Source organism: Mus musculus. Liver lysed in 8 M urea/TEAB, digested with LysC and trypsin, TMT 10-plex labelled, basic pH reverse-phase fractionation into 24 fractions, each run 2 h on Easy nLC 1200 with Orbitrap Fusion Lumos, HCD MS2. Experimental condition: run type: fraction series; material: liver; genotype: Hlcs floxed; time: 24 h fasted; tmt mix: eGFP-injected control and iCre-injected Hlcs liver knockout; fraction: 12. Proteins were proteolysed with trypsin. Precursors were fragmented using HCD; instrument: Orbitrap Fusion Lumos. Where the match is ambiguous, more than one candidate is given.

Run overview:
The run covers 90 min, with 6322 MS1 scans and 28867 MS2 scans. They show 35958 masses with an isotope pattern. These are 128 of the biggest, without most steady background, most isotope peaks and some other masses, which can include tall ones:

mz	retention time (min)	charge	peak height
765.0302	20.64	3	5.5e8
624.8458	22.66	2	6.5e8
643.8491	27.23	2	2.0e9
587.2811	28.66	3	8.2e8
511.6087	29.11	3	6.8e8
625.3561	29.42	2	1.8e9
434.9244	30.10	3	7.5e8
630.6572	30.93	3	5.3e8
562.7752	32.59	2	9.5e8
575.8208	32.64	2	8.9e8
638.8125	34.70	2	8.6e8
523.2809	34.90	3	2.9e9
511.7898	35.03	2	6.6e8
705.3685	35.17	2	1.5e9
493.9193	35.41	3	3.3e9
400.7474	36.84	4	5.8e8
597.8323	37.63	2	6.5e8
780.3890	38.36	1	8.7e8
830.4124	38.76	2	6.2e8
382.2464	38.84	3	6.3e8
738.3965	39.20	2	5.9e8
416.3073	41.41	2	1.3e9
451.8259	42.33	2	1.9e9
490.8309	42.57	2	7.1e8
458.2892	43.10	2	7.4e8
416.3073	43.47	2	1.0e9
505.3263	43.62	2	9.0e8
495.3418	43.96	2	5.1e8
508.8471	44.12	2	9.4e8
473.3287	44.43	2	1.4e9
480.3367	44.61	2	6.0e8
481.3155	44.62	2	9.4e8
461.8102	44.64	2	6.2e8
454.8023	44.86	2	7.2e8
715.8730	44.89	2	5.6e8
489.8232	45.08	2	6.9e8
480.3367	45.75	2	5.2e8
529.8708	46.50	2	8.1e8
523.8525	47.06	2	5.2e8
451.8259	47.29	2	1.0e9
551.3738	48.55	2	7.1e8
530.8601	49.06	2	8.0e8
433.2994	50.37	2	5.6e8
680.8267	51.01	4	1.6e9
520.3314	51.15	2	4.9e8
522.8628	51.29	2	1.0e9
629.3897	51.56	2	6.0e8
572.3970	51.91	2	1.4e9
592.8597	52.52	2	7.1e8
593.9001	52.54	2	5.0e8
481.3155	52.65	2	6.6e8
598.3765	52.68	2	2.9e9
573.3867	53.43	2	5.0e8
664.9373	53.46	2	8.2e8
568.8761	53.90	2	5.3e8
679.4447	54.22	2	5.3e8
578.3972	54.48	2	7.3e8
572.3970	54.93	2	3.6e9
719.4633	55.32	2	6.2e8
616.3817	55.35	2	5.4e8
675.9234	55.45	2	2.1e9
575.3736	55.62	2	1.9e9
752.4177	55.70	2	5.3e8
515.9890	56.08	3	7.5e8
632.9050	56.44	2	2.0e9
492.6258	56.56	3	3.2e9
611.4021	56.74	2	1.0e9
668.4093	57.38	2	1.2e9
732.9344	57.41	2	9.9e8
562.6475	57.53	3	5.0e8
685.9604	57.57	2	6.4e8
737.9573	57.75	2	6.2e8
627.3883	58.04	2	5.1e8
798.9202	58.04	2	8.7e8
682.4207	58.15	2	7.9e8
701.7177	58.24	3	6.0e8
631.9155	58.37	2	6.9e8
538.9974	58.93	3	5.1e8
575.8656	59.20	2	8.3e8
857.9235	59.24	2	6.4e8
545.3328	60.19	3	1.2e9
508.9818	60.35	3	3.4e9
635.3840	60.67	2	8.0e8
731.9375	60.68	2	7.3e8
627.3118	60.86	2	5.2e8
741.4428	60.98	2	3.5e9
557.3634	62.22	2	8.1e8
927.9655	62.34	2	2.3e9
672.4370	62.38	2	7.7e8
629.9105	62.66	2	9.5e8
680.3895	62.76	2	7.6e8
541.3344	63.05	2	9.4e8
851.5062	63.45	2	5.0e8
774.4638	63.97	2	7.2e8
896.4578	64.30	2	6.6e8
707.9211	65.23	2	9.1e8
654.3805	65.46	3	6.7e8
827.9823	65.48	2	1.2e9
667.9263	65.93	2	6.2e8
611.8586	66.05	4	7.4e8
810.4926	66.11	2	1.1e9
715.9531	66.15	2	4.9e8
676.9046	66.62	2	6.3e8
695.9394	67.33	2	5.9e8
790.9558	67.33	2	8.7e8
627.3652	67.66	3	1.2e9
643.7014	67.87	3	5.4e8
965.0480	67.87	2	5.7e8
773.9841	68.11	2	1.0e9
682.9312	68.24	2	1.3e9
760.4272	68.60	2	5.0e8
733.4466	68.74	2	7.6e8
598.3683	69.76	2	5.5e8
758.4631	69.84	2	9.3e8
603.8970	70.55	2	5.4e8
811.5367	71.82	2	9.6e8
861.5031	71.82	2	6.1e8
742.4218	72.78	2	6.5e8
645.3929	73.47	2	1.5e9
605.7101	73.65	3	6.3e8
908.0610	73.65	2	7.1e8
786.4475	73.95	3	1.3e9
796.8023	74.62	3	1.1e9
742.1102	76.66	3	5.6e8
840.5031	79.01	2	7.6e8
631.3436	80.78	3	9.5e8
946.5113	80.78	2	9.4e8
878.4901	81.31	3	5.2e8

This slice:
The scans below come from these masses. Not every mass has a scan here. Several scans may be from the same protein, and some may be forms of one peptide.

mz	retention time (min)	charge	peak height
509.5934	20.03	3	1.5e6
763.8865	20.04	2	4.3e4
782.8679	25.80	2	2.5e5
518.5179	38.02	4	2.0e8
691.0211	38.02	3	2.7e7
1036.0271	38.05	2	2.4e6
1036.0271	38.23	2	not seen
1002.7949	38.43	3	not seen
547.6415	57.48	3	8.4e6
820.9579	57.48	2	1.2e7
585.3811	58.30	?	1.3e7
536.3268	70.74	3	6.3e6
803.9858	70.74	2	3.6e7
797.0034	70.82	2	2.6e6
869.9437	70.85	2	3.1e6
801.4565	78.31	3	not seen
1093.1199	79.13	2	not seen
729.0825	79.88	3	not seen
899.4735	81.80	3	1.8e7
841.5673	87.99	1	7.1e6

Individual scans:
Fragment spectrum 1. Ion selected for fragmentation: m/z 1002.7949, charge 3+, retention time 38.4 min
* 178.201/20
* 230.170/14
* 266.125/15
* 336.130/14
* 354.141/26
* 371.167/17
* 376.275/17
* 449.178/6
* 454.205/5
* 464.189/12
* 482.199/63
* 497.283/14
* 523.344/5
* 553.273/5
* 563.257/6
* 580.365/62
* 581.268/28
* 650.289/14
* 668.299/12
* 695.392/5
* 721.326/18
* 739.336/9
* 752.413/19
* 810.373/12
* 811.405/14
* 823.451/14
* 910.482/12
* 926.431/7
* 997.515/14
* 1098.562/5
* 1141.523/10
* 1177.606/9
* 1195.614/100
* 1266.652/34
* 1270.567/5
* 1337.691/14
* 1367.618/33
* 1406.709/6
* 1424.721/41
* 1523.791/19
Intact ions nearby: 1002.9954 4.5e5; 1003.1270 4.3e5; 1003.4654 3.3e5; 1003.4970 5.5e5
Annotated peaks:
y(5)	497.283
y(8) +GEQ	811.405
y(9) +D	926.431
y(11) +SQ	1141.523
y(12) +E	1270.567
y(13) +P	1367.618
Hits: {"AVQPHQQQM(+15.99)FGEELPESQDGEQPGPAR": 0.55}

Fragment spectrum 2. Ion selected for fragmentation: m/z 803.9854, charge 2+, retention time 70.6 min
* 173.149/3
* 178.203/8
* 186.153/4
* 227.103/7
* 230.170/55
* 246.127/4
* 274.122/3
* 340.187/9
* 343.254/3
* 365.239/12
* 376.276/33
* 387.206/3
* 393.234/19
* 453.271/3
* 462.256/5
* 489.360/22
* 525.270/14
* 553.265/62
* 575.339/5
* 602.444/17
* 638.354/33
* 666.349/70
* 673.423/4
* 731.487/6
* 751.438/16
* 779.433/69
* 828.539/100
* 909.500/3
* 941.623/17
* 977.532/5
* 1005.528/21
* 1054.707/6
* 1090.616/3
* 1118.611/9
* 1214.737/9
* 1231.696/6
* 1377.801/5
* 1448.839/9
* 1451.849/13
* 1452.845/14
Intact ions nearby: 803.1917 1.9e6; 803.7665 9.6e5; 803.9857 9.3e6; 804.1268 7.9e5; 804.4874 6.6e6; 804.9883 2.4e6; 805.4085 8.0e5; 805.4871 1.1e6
Annotated peaks:
y(1) +K(+229.16)	376.276
y(2) +L	489.360
y(3) +I	602.444
y(4) +E	731.487
y(5) +P	828.539
y(6) +L	941.623
y(7) +L	1054.707
y(8) +C(+57.02)	1214.737
b(1) +(+229.16)-Y	393.234
b(2) +C(+57.02)	553.265
b(3) +L	666.349
b(4) +L	779.433
b(6) +PE	1005.528
b(7) +I	1118.611
b(8) +L	1231.696
a(1)	365.239
a(2)	525.270
a(3)	638.354
a(4)	751.438
a(6)	977.532
a(7)	1090.616
int(PE)	227.103
int(C(+57.02)L-CO)	246.127
int(C(+57.02)L)	274.122
int(LPE)	340.187
int(C(+57.02)LL)	387.206
int(LLPE)	453.271
whole tag	230.170
Hits: {"(+229.16)-YC(+57.02)LLPEILK(+229.16)": 0.99}

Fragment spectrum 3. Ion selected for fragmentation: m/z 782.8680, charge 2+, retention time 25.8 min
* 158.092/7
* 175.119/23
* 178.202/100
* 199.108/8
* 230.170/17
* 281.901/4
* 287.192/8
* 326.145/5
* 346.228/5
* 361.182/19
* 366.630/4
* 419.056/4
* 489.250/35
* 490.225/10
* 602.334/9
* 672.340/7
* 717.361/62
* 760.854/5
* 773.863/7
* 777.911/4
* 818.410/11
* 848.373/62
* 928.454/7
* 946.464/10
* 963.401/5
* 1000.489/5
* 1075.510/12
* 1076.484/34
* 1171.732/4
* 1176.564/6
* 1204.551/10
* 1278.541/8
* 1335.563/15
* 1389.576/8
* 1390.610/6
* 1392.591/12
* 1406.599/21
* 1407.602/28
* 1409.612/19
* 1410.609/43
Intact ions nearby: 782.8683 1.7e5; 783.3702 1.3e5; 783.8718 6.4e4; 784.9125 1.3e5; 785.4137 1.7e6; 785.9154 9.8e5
Annotated peaks:
y(1) +R	175.119
y(3) +GE	361.182
y(4) +E	490.225
y(7) +TQE	848.373
y(8) +D	963.401
y(9) +L	1076.484
y(11) +SD	1278.541
b(1) +(+229.16)-G	287.192
b(3) +SD	489.250
b(4) +L	602.334
b(5) +D	717.361
b(6) +T	818.410
b(7) +Q	946.464
b(8) +E	1075.510
b(9) +E	1204.551
b(11) +GE	1390.610
y(1)-NH3	158.092
b(7)-H2O	928.454
a(2)	346.228
a(9)	1176.564
parent-H2O++	773.863
whole tag	230.170
Hits: {"(+229.16)-GSDLDTQEEGER": 0.99}

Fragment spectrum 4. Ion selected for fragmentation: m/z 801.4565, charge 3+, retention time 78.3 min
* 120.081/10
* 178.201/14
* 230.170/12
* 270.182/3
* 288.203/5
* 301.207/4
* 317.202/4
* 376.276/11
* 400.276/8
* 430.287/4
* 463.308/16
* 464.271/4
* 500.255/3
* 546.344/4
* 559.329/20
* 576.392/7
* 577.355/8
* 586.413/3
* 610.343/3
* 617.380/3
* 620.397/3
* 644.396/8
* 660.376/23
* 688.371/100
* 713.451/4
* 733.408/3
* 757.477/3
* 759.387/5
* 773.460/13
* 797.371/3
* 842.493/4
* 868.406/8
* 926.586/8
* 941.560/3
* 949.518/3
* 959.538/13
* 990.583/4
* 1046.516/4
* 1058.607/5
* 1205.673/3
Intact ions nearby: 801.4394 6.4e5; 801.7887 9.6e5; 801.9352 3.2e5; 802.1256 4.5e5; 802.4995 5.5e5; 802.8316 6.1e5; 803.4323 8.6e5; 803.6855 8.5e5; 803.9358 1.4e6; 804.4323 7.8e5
Annotated peaks:
y(1) +K(+229.16)	376.276
y(2) +S	463.308
y(3) +I	576.392
y(4) +H	713.451
y(5) +E	842.493
y(6) +V	941.560
b(1) +(+229.16)-A	301.207
b(2) +V	400.276
b(4) +PF	644.396
b(5) +I	757.477
b(7) +SD	959.538
b(8) +V	1058.607
b(9) +F	1205.673
F immonium	120.081
whole tag	230.170
Hits: {"(+229.16)-AVPFISDVFQQVEHISK(+229.16)": 0.99}

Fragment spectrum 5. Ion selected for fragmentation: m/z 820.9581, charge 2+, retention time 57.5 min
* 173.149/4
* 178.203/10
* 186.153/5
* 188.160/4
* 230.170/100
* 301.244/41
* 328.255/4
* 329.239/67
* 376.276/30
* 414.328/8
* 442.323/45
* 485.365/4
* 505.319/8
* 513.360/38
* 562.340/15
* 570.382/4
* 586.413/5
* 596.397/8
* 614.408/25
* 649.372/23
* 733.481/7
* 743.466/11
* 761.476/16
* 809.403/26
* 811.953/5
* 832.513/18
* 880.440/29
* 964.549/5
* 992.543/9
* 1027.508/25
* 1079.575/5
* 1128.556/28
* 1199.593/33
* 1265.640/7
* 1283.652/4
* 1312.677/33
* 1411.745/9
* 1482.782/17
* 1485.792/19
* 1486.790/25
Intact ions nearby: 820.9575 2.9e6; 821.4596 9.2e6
Annotated peaks:
y(1) +K(+229.16)	376.276
y(2) +E	505.319
y(3) +G	562.340
y(4) +S	649.372
y(5) +C(+57.02)	809.403
y(6) +A	880.440
y(7) +F	1027.508
y(8) +T	1128.556
y(9) +A	1199.593
y(10) +I	1312.677
b(1) +(+229.16)-V	329.239
b(2) +I	442.323
b(3) +A	513.360
b(4) +T	614.408
b(5) +F	761.476
b(6) +A	832.513
b(7) +C(+57.02)	992.543
b(8) +S	1079.575
b(10) +GE	1265.640
b(4)-H2O	596.397
b(5)-H2O	743.466
a(1)	301.244
a(2)	414.328
a(3)	485.365
a(4)	586.413
a(5)	733.481
a(7)	964.549
parent-H2O++	811.953
whole tag	230.170
Hits: {"(+229.16)-VIATFAC(+57.02)SGEK(+229.16)": 0.99}

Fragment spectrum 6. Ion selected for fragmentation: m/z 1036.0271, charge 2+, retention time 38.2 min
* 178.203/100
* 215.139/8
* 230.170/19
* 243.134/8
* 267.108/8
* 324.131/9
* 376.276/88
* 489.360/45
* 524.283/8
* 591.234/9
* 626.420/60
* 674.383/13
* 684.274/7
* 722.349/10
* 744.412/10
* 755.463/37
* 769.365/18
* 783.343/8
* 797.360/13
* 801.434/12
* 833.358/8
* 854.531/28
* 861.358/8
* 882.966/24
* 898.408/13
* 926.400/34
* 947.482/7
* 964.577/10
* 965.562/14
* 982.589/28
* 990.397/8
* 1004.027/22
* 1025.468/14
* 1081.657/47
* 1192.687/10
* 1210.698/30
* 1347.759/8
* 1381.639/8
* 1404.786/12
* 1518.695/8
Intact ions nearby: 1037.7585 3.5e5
Annotated peaks:
y(1) +K(+229.16)	376.276
y(2) +I	489.360
y(3) +H	626.420
y(4) +E	755.463
y(5) +V	854.531
y(6) +Q	982.589
y(7) +V	1081.657
y(8) +E	1210.698
y(9) +H	1347.759
y(9)++	674.383
y(10) +G	1404.786
b(2) +LE	243.134
b(8)	861.358
b(9) +E	990.397
y(6)-H2O	964.577
y(6)-NH3	965.562
y(8)-H2O	1192.687
b(8)-CH4SO	797.360
b(9)-CH4SO	926.400
b(10)-CH4SO	1025.468
b(13)-CH4SO	1381.639
b(14)-CH4SO	1518.695
b(14)-NH3++	783.343
a(2)	215.139
a(8)	833.358
parent-CH4SO++	1004.027
int(HE)	267.108
int(GHE)	324.131
whole tag	230.170
Hits: {"LEYGGM(+15.99)GHEVQVEHIK(+229.16)": 0.99}

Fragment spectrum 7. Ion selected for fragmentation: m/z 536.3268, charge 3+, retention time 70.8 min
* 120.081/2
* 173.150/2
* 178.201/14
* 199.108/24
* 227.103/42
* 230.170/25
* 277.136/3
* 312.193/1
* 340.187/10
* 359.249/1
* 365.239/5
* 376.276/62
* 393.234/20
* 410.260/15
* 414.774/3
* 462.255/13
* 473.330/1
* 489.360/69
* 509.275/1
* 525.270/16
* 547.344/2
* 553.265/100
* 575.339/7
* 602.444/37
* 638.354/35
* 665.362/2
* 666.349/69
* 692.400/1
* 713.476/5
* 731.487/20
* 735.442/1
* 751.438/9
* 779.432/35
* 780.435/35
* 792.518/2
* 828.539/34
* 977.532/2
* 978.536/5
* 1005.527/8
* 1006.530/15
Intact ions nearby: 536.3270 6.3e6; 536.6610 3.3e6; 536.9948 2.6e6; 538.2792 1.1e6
The same neutral mass as scan 2, at another charge and at about the same time. The peaks in common include that scan's b(3), b(4), b(6), y(1), y(2), y(3), y(4) and y(5).
Annotated peaks:
y(1) +K(+229.16)	376.276
y(2) +L	489.360
y(3) +I	602.444
y(4) +E	731.487
y(5) +P	828.539
y(5)++	414.774
b(1) +(+229.16)-Y	393.234
b(2) +C(+57.02)	553.265
b(3) +L	666.349
b(4) +L	779.432
b(6) +PE	1005.527
y(1)-NH3	359.249
y(4)-H2O	713.476
a(1)	365.239
a(2)	525.270
a(3)	638.354
a(4)	751.438
a(6)	977.532
int(PE-CO)	199.108
int(PE)	227.103
int(LPE)	340.187
whole tag	230.170
b(4) M+1	780.435
Hits: {"(+229.16)-YC(+57.02)LLPEILK(+229.16)": 0.99}

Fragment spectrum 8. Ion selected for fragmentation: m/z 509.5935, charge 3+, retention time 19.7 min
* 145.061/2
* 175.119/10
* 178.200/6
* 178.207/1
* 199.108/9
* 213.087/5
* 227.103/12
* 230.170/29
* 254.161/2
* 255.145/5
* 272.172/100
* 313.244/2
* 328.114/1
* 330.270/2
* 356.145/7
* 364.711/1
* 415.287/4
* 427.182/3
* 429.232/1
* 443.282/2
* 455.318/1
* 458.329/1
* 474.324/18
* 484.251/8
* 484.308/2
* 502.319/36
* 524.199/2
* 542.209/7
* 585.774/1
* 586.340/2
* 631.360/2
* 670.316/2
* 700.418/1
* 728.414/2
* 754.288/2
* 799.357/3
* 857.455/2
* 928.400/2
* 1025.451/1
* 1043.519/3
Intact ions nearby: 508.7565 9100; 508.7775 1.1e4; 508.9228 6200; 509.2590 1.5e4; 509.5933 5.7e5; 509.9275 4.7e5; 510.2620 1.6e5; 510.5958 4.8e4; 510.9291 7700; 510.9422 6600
Annotated peaks:
y(1) +R	175.119
y(2) +P	272.172
y(4) +PD	484.251
y(6) +AD	670.316
y(7) +E	799.357
y(8) +E	928.400
y(9) +P	1025.451
b(2) +SG	145.061
b(3) +K(+229.16)	502.319
b(5) +PE	728.414
b(5)++	364.711
b(6) +E	857.455
b(6)++	429.232
b(8) +AD	1043.519
y(2)-H2O	254.161
y(2)-NH3	255.145
b(3)-H2O	484.308
a(3)	474.324
a(5)	700.418
int(PE-CO)	199.108
int(DP)	213.087
int(PE)	227.103
int(DPD)	328.114
int(PEE)	356.145
int(GK(+229.16))	415.287
int(PEEA)	427.182
int(K(+229.16)P)	455.318
int(PEEAD)	542.209
whole tag	230.170
Hits: {"SGK(+229.16)PEEADPDPR": 0.99}

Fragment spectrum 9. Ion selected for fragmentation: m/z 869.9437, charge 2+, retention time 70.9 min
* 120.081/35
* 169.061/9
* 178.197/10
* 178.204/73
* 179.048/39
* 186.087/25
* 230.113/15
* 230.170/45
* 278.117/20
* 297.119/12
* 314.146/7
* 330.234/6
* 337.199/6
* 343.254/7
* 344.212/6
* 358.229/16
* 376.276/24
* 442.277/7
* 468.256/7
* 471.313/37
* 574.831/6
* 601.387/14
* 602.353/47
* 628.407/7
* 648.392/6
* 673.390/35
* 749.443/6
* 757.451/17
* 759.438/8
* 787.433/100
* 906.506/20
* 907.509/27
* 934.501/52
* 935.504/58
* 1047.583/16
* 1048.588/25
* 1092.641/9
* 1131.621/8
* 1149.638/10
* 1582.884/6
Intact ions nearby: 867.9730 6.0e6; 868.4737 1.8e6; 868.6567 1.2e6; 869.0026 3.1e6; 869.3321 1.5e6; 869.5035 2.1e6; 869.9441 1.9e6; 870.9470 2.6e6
Annotated peaks:
y(1) +C(+57.02)	179.048
y(2) +V	278.117
b(2) +(+229.16)-GA	358.229
b(3) +L	471.313
b(4) +M	602.353
b(5) +A	673.390
b(6) +N	787.433
b(7) +F	934.501
b(8) +L	1047.583
a(2)	330.234
a(6)	759.438
a(7)	906.506
int(AN)	186.087
int(TQ)	230.113
int(QGQ)	314.146
F immonium	120.081
whole tag	230.170
b(7) M+1	935.504
Hits: {"(+229.16)-GALMANFLTQGQVC(+57.02)": 0.99}

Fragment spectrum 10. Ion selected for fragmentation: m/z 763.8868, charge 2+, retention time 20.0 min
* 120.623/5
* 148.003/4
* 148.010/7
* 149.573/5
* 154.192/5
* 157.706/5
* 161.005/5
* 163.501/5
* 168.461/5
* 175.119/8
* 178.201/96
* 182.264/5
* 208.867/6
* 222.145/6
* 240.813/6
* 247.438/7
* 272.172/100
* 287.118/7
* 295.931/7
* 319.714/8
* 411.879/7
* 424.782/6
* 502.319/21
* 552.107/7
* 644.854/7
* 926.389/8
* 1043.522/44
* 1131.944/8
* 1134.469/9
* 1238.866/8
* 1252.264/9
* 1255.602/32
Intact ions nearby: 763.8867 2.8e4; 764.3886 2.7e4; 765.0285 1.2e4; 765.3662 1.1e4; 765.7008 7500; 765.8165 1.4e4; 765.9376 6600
Same neutral mass as scan 8, at another charge and at about the same time. Shared peaks include scan 8's b(3), b(8), y(1) and y(2).
Annotated peaks:
y(1) +R	175.119
y(2) +P	272.172
b(3) +SGK(+229.16)	502.319
b(8)	1043.522
b(10) +PD	1255.602
Hits: {"SGK(+229.16)PEEADPDPR": 0.70}

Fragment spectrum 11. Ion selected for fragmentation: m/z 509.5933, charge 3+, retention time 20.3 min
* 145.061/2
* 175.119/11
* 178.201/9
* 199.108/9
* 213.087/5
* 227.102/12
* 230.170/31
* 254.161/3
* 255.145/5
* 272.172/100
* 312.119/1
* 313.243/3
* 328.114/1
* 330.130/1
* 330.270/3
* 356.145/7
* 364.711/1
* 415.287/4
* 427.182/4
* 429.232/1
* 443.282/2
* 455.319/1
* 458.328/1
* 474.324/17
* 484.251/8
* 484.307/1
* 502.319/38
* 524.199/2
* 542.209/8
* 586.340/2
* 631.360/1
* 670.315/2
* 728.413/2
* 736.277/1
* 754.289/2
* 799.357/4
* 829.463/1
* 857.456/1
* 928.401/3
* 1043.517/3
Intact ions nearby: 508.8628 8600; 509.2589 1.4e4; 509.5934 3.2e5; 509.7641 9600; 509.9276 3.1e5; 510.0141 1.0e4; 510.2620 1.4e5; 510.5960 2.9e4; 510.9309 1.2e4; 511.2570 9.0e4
The same precursor as scan 8. The peaks in common include that scan's b(6)++, b(8), y(1), y(2), y(4), y(6), y(7) and y(8).
Annotated peaks:
y(1) +R	175.119
y(2) +P	272.172
y(4) +PD	484.251
y(6) +AD	670.315
y(7) +E	799.357
y(8) +E	928.401
b(2) +SG	145.061
b(3) +K(+229.16)	502.319
b(5) +PE	728.413
b(5)++	364.711
b(6) +E	857.456
b(6)++	429.232
b(8) +AD	1043.517
y(2)-H2O	254.161
y(2)-NH3	255.145
b(3)-H2O	484.307
a(3)	474.324
a(6)	829.463
int(PE-CO)	199.108
int(DP)	213.087
int(PE)	227.102
int(EEA-H2O)	312.119
int(DPD)	328.114
int(EEA)	330.130
int(PEE)	356.145
int(GK(+229.16))	415.287
int(PEEA)	427.182
int(K(+229.16)P)	455.319
int(PEEAD)	542.209
whole tag	230.170
Hits: {"SGK(+229.16)PEEADPDPR": 0.99}

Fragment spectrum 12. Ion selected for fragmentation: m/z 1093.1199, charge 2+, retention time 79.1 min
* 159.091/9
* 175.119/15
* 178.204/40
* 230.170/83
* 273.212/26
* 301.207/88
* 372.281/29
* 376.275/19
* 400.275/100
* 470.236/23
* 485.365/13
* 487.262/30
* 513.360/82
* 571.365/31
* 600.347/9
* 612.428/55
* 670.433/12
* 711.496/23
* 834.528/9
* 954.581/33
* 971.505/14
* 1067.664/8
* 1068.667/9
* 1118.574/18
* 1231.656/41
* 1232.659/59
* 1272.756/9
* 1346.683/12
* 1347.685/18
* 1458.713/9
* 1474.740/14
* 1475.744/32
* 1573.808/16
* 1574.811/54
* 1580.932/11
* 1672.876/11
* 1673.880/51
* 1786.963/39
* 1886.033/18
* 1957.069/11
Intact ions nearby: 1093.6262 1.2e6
Annotated peaks:
y(1) +R	175.119
y(4) +PNT	487.262
y(5) +L	600.347
y(8) +GWQ	971.505
y(9) +F	1118.574
y(10) +I	1231.656
y(11) +D	1346.683
y(12) +Q	1474.740
y(13) +V	1573.808
y(14) +V	1672.876
b(1) +(+229.16)-A	301.207
b(2) +V	400.275
b(3) +I	513.360
b(4) +V	612.428
b(5) +V	711.496
b(7) +QD	954.581
b(8) +I	1067.664
y(4)-NH3	470.236
a(1)	273.212
a(2)	372.281
a(3)	485.365
W immonium	159.091
whole tag	230.170
b(8) M+1	1068.667
y(10) M+1	1232.659
y(11) M+1	1347.685
Hits: {"(+229.16)-AVIVVQDIFGWQLPNTR": 0.99}

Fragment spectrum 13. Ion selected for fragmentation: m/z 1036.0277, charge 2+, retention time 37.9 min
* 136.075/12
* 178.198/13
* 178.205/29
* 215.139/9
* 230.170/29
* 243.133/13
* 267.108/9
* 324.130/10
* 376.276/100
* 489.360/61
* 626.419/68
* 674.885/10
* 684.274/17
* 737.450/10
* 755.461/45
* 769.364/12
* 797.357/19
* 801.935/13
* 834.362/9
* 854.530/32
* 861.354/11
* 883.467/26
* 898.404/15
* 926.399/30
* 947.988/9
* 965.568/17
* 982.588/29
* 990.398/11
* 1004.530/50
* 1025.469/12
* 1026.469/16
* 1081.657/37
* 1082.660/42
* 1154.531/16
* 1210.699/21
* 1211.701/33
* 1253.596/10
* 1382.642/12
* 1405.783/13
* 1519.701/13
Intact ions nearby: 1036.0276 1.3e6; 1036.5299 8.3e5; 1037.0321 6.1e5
The same precursor as scan 6 and at about the same time. Shared peaks include scan 6's y(1), y(2), y(3), y(4), y(5), y(6), y(7) and y(8).
Annotated peaks:
y(1) +K(+229.16)	376.276
y(2) +I	489.360
y(3) +H	626.419
y(4) +E	755.461
y(5) +V	854.530
y(6) +Q	982.588
y(7) +V	1081.657
y(8) +E	1210.699
b(2) +LE	243.133
b(8)	861.354
b(9) +E	990.398
y(4)-H2O	737.450
y(6)-NH3	965.568
b(8)-CH4SO	797.357
b(9)-CH4SO	926.399
b(10)-CH4SO	1025.469
a(2)	215.139
int(HE)	267.108
int(GHE)	324.130
Y immonium	136.075
whole tag	230.170
y(7) M+1	1082.660
Hits: {"LEYGGM(+15.99)GHEVQVEHIK(+229.16)": 0.95}

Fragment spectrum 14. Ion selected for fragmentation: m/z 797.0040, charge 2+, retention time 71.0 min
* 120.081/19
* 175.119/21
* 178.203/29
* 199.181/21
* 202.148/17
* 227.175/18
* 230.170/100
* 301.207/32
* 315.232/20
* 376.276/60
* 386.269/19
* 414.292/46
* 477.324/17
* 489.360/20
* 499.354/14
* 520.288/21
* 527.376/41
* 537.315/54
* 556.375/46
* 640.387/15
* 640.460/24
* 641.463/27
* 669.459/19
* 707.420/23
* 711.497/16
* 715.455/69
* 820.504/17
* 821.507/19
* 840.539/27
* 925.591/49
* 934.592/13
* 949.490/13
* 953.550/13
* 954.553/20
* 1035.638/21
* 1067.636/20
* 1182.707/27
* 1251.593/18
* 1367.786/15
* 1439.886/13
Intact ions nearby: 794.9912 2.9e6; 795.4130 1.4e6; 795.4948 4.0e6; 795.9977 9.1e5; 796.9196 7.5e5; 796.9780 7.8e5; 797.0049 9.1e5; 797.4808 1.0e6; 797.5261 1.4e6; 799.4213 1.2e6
Annotated peaks:
y(1) +K(+229.16)	376.276
y(2) +T	477.324
y(3) +Y	640.387
y(6) +AEI	953.550
b(1) +(+229.16)-A	301.207
b(2) +L	414.292
b(3) +L	527.376
b(4) +L	640.460
b(5) +A	711.497
b(6) +E	840.539
whole tag	230.170
Hits: {"(+229.16)-ALLLAEIYTK(+229.16)": 0.99}

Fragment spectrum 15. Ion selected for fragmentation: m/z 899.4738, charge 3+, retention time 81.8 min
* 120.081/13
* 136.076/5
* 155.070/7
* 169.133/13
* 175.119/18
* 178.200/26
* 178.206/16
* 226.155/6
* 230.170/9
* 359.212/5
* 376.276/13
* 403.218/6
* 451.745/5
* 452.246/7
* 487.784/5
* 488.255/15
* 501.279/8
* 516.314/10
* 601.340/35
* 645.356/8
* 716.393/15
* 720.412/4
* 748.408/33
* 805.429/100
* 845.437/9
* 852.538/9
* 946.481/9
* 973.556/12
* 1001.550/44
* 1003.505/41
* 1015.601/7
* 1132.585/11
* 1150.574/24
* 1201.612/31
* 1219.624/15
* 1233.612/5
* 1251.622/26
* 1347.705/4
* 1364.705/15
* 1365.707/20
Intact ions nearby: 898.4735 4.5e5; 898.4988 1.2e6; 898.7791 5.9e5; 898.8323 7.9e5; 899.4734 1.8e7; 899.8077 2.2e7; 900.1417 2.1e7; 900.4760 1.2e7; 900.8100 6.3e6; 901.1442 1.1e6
Annotated peaks:
y(1) +R	175.119
y(4) +VLE	516.314
y(5) +E	645.356
y(6) +A	716.393
y(7) +E	845.437
y(8) +T	946.481
y(9) +G	1003.505
y(10) +F	1150.574
y(11) +T	1251.622
y(12) +L	1364.705
b(1) +(+229.16)-E	359.212
b(2) +E	488.255
b(3) +I	601.340
b(4) +F	748.408
b(5) +G	805.429
b(7) +PV	1001.550
b(8) +M	1132.585
b(9) +S	1219.624
y(11)-H2O	1233.612
b(9)-H2O	1201.612
a(4)	720.412
a(7)	973.556
F immonium	120.081
whole tag	230.170
y(12) M+1	1365.707
Hits: {"(+229.16)-EEIFGPVMSILTFGTEAEVLER": 0.99}

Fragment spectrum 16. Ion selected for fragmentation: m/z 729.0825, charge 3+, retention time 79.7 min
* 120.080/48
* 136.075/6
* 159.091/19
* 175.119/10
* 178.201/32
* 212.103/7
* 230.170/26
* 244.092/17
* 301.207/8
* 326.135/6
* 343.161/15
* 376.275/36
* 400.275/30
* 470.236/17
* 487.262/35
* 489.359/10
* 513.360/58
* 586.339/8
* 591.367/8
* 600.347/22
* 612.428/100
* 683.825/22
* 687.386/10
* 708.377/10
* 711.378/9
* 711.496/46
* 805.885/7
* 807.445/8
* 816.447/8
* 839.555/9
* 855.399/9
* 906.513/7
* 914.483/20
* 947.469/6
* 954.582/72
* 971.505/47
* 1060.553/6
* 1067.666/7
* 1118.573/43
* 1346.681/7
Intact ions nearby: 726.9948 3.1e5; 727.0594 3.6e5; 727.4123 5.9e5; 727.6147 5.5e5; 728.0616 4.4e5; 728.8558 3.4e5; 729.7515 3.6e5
The same neutral mass as scan 12, at another charge. Recurring here: that scan's b(7), b(8), y(1), y(4), y(5), y(8), y(9) and y(11).
Annotated peaks:
y(1) +R	175.119
y(4) +PNT	487.262
y(5) +L	600.347
y(7) +WQ	914.483
y(8) +G	971.505
y(9) +F	1118.573
y(11) +DI	1346.681
b(1) +(+229.16)-A	301.207
b(2) +V	400.275
b(3) +I	513.360
b(4) +V	612.428
b(5) +V	711.496
b(6) +Q	839.555
b(7) +D	954.582
b(8) +I	1067.666
y(4)-NH3	470.236
y(6)-NH3	711.378
int(PN)	212.103
int(QD)	244.092
int(VQD)	343.161
F immonium	120.080
W immonium	159.091
whole tag	230.170
Hits: {"(+229.16)-AVIVVQDIFGWQLPNTR": 0.99}

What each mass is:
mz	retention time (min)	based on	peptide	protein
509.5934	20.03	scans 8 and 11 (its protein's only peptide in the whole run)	SGK(+229.16)PEEADPDPR	Rtf2 (rests on one peptide)
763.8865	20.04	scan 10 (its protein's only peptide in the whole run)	SGK(+229.16)PEEADPDPR (uncertain)	Rtf2, if the peptide is right (rests on one peptide)
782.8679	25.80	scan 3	(+229.16)-GSDLDTQEEGER	Ctdp1
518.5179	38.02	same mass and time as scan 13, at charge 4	LEYGGM(+15.99)GHEVQVEHIK(+229.16)	Cmbl
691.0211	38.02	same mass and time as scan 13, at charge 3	LEYGGM(+15.99)GHEVQVEHIK(+229.16)	Cmbl
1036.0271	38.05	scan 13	LEYGGM(+15.99)GHEVQVEHIK(+229.16)	Cmbl
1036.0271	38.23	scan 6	LEYGGM(+15.99)GHEVQVEHIK(+229.16)	Cmbl
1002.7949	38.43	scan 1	AVQPHQQQM(+15.99)FGEELPESQDGEQPGPAR (uncertain)	Ctdp1, if the peptide is right
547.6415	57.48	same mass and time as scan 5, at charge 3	(+229.16)-VIATFAC(+57.02)SGEK(+229.16)	Aldh9a1
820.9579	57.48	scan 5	(+229.16)-VIATFAC(+57.02)SGEK(+229.16)	Aldh9a1
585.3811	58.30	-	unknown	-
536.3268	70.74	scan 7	(+229.16)-YC(+57.02)LLPEILK(+229.16)	Phyh
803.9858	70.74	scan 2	(+229.16)-YC(+57.02)LLPEILK(+229.16)	Phyh
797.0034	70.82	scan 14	(+229.16)-ALLLAEIYTK(+229.16)	Aldh9a1
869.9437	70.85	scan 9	(+229.16)-GALMANFLTQGQVC(+57.02)	Aldh9a1
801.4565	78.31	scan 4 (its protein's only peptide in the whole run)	(+229.16)-AVPFISDVFQQVEHISK(+229.16)	Gfra1 (rests on one peptide)
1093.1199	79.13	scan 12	(+229.16)-AVIVVQDIFGWQLPNTR	Cmbl
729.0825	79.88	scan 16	(+229.16)-AVIVVQDIFGWQLPNTR	Cmbl
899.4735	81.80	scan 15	(+229.16)-EEIFGPVMSILTFGTEAEVLER	Aldh9a1
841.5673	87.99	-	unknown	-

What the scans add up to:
- Scans 5, 9, 14 and 15: 4 peptides of 4-trimethylaminobutyraldehyde dehydrogenase (Aldh9a1, Q9JLJ2). These scans cover residues 39-49, 189-198, 275-288 and 390-411 of its 494 residues.
- Scans 6, 12, 13 and 16: 2 peptides of Carboxymethylenebutenolidase homolog (Cmbl, Q8R1G2). These scans cover residues 16-31 and 44-60 of its 245 residues.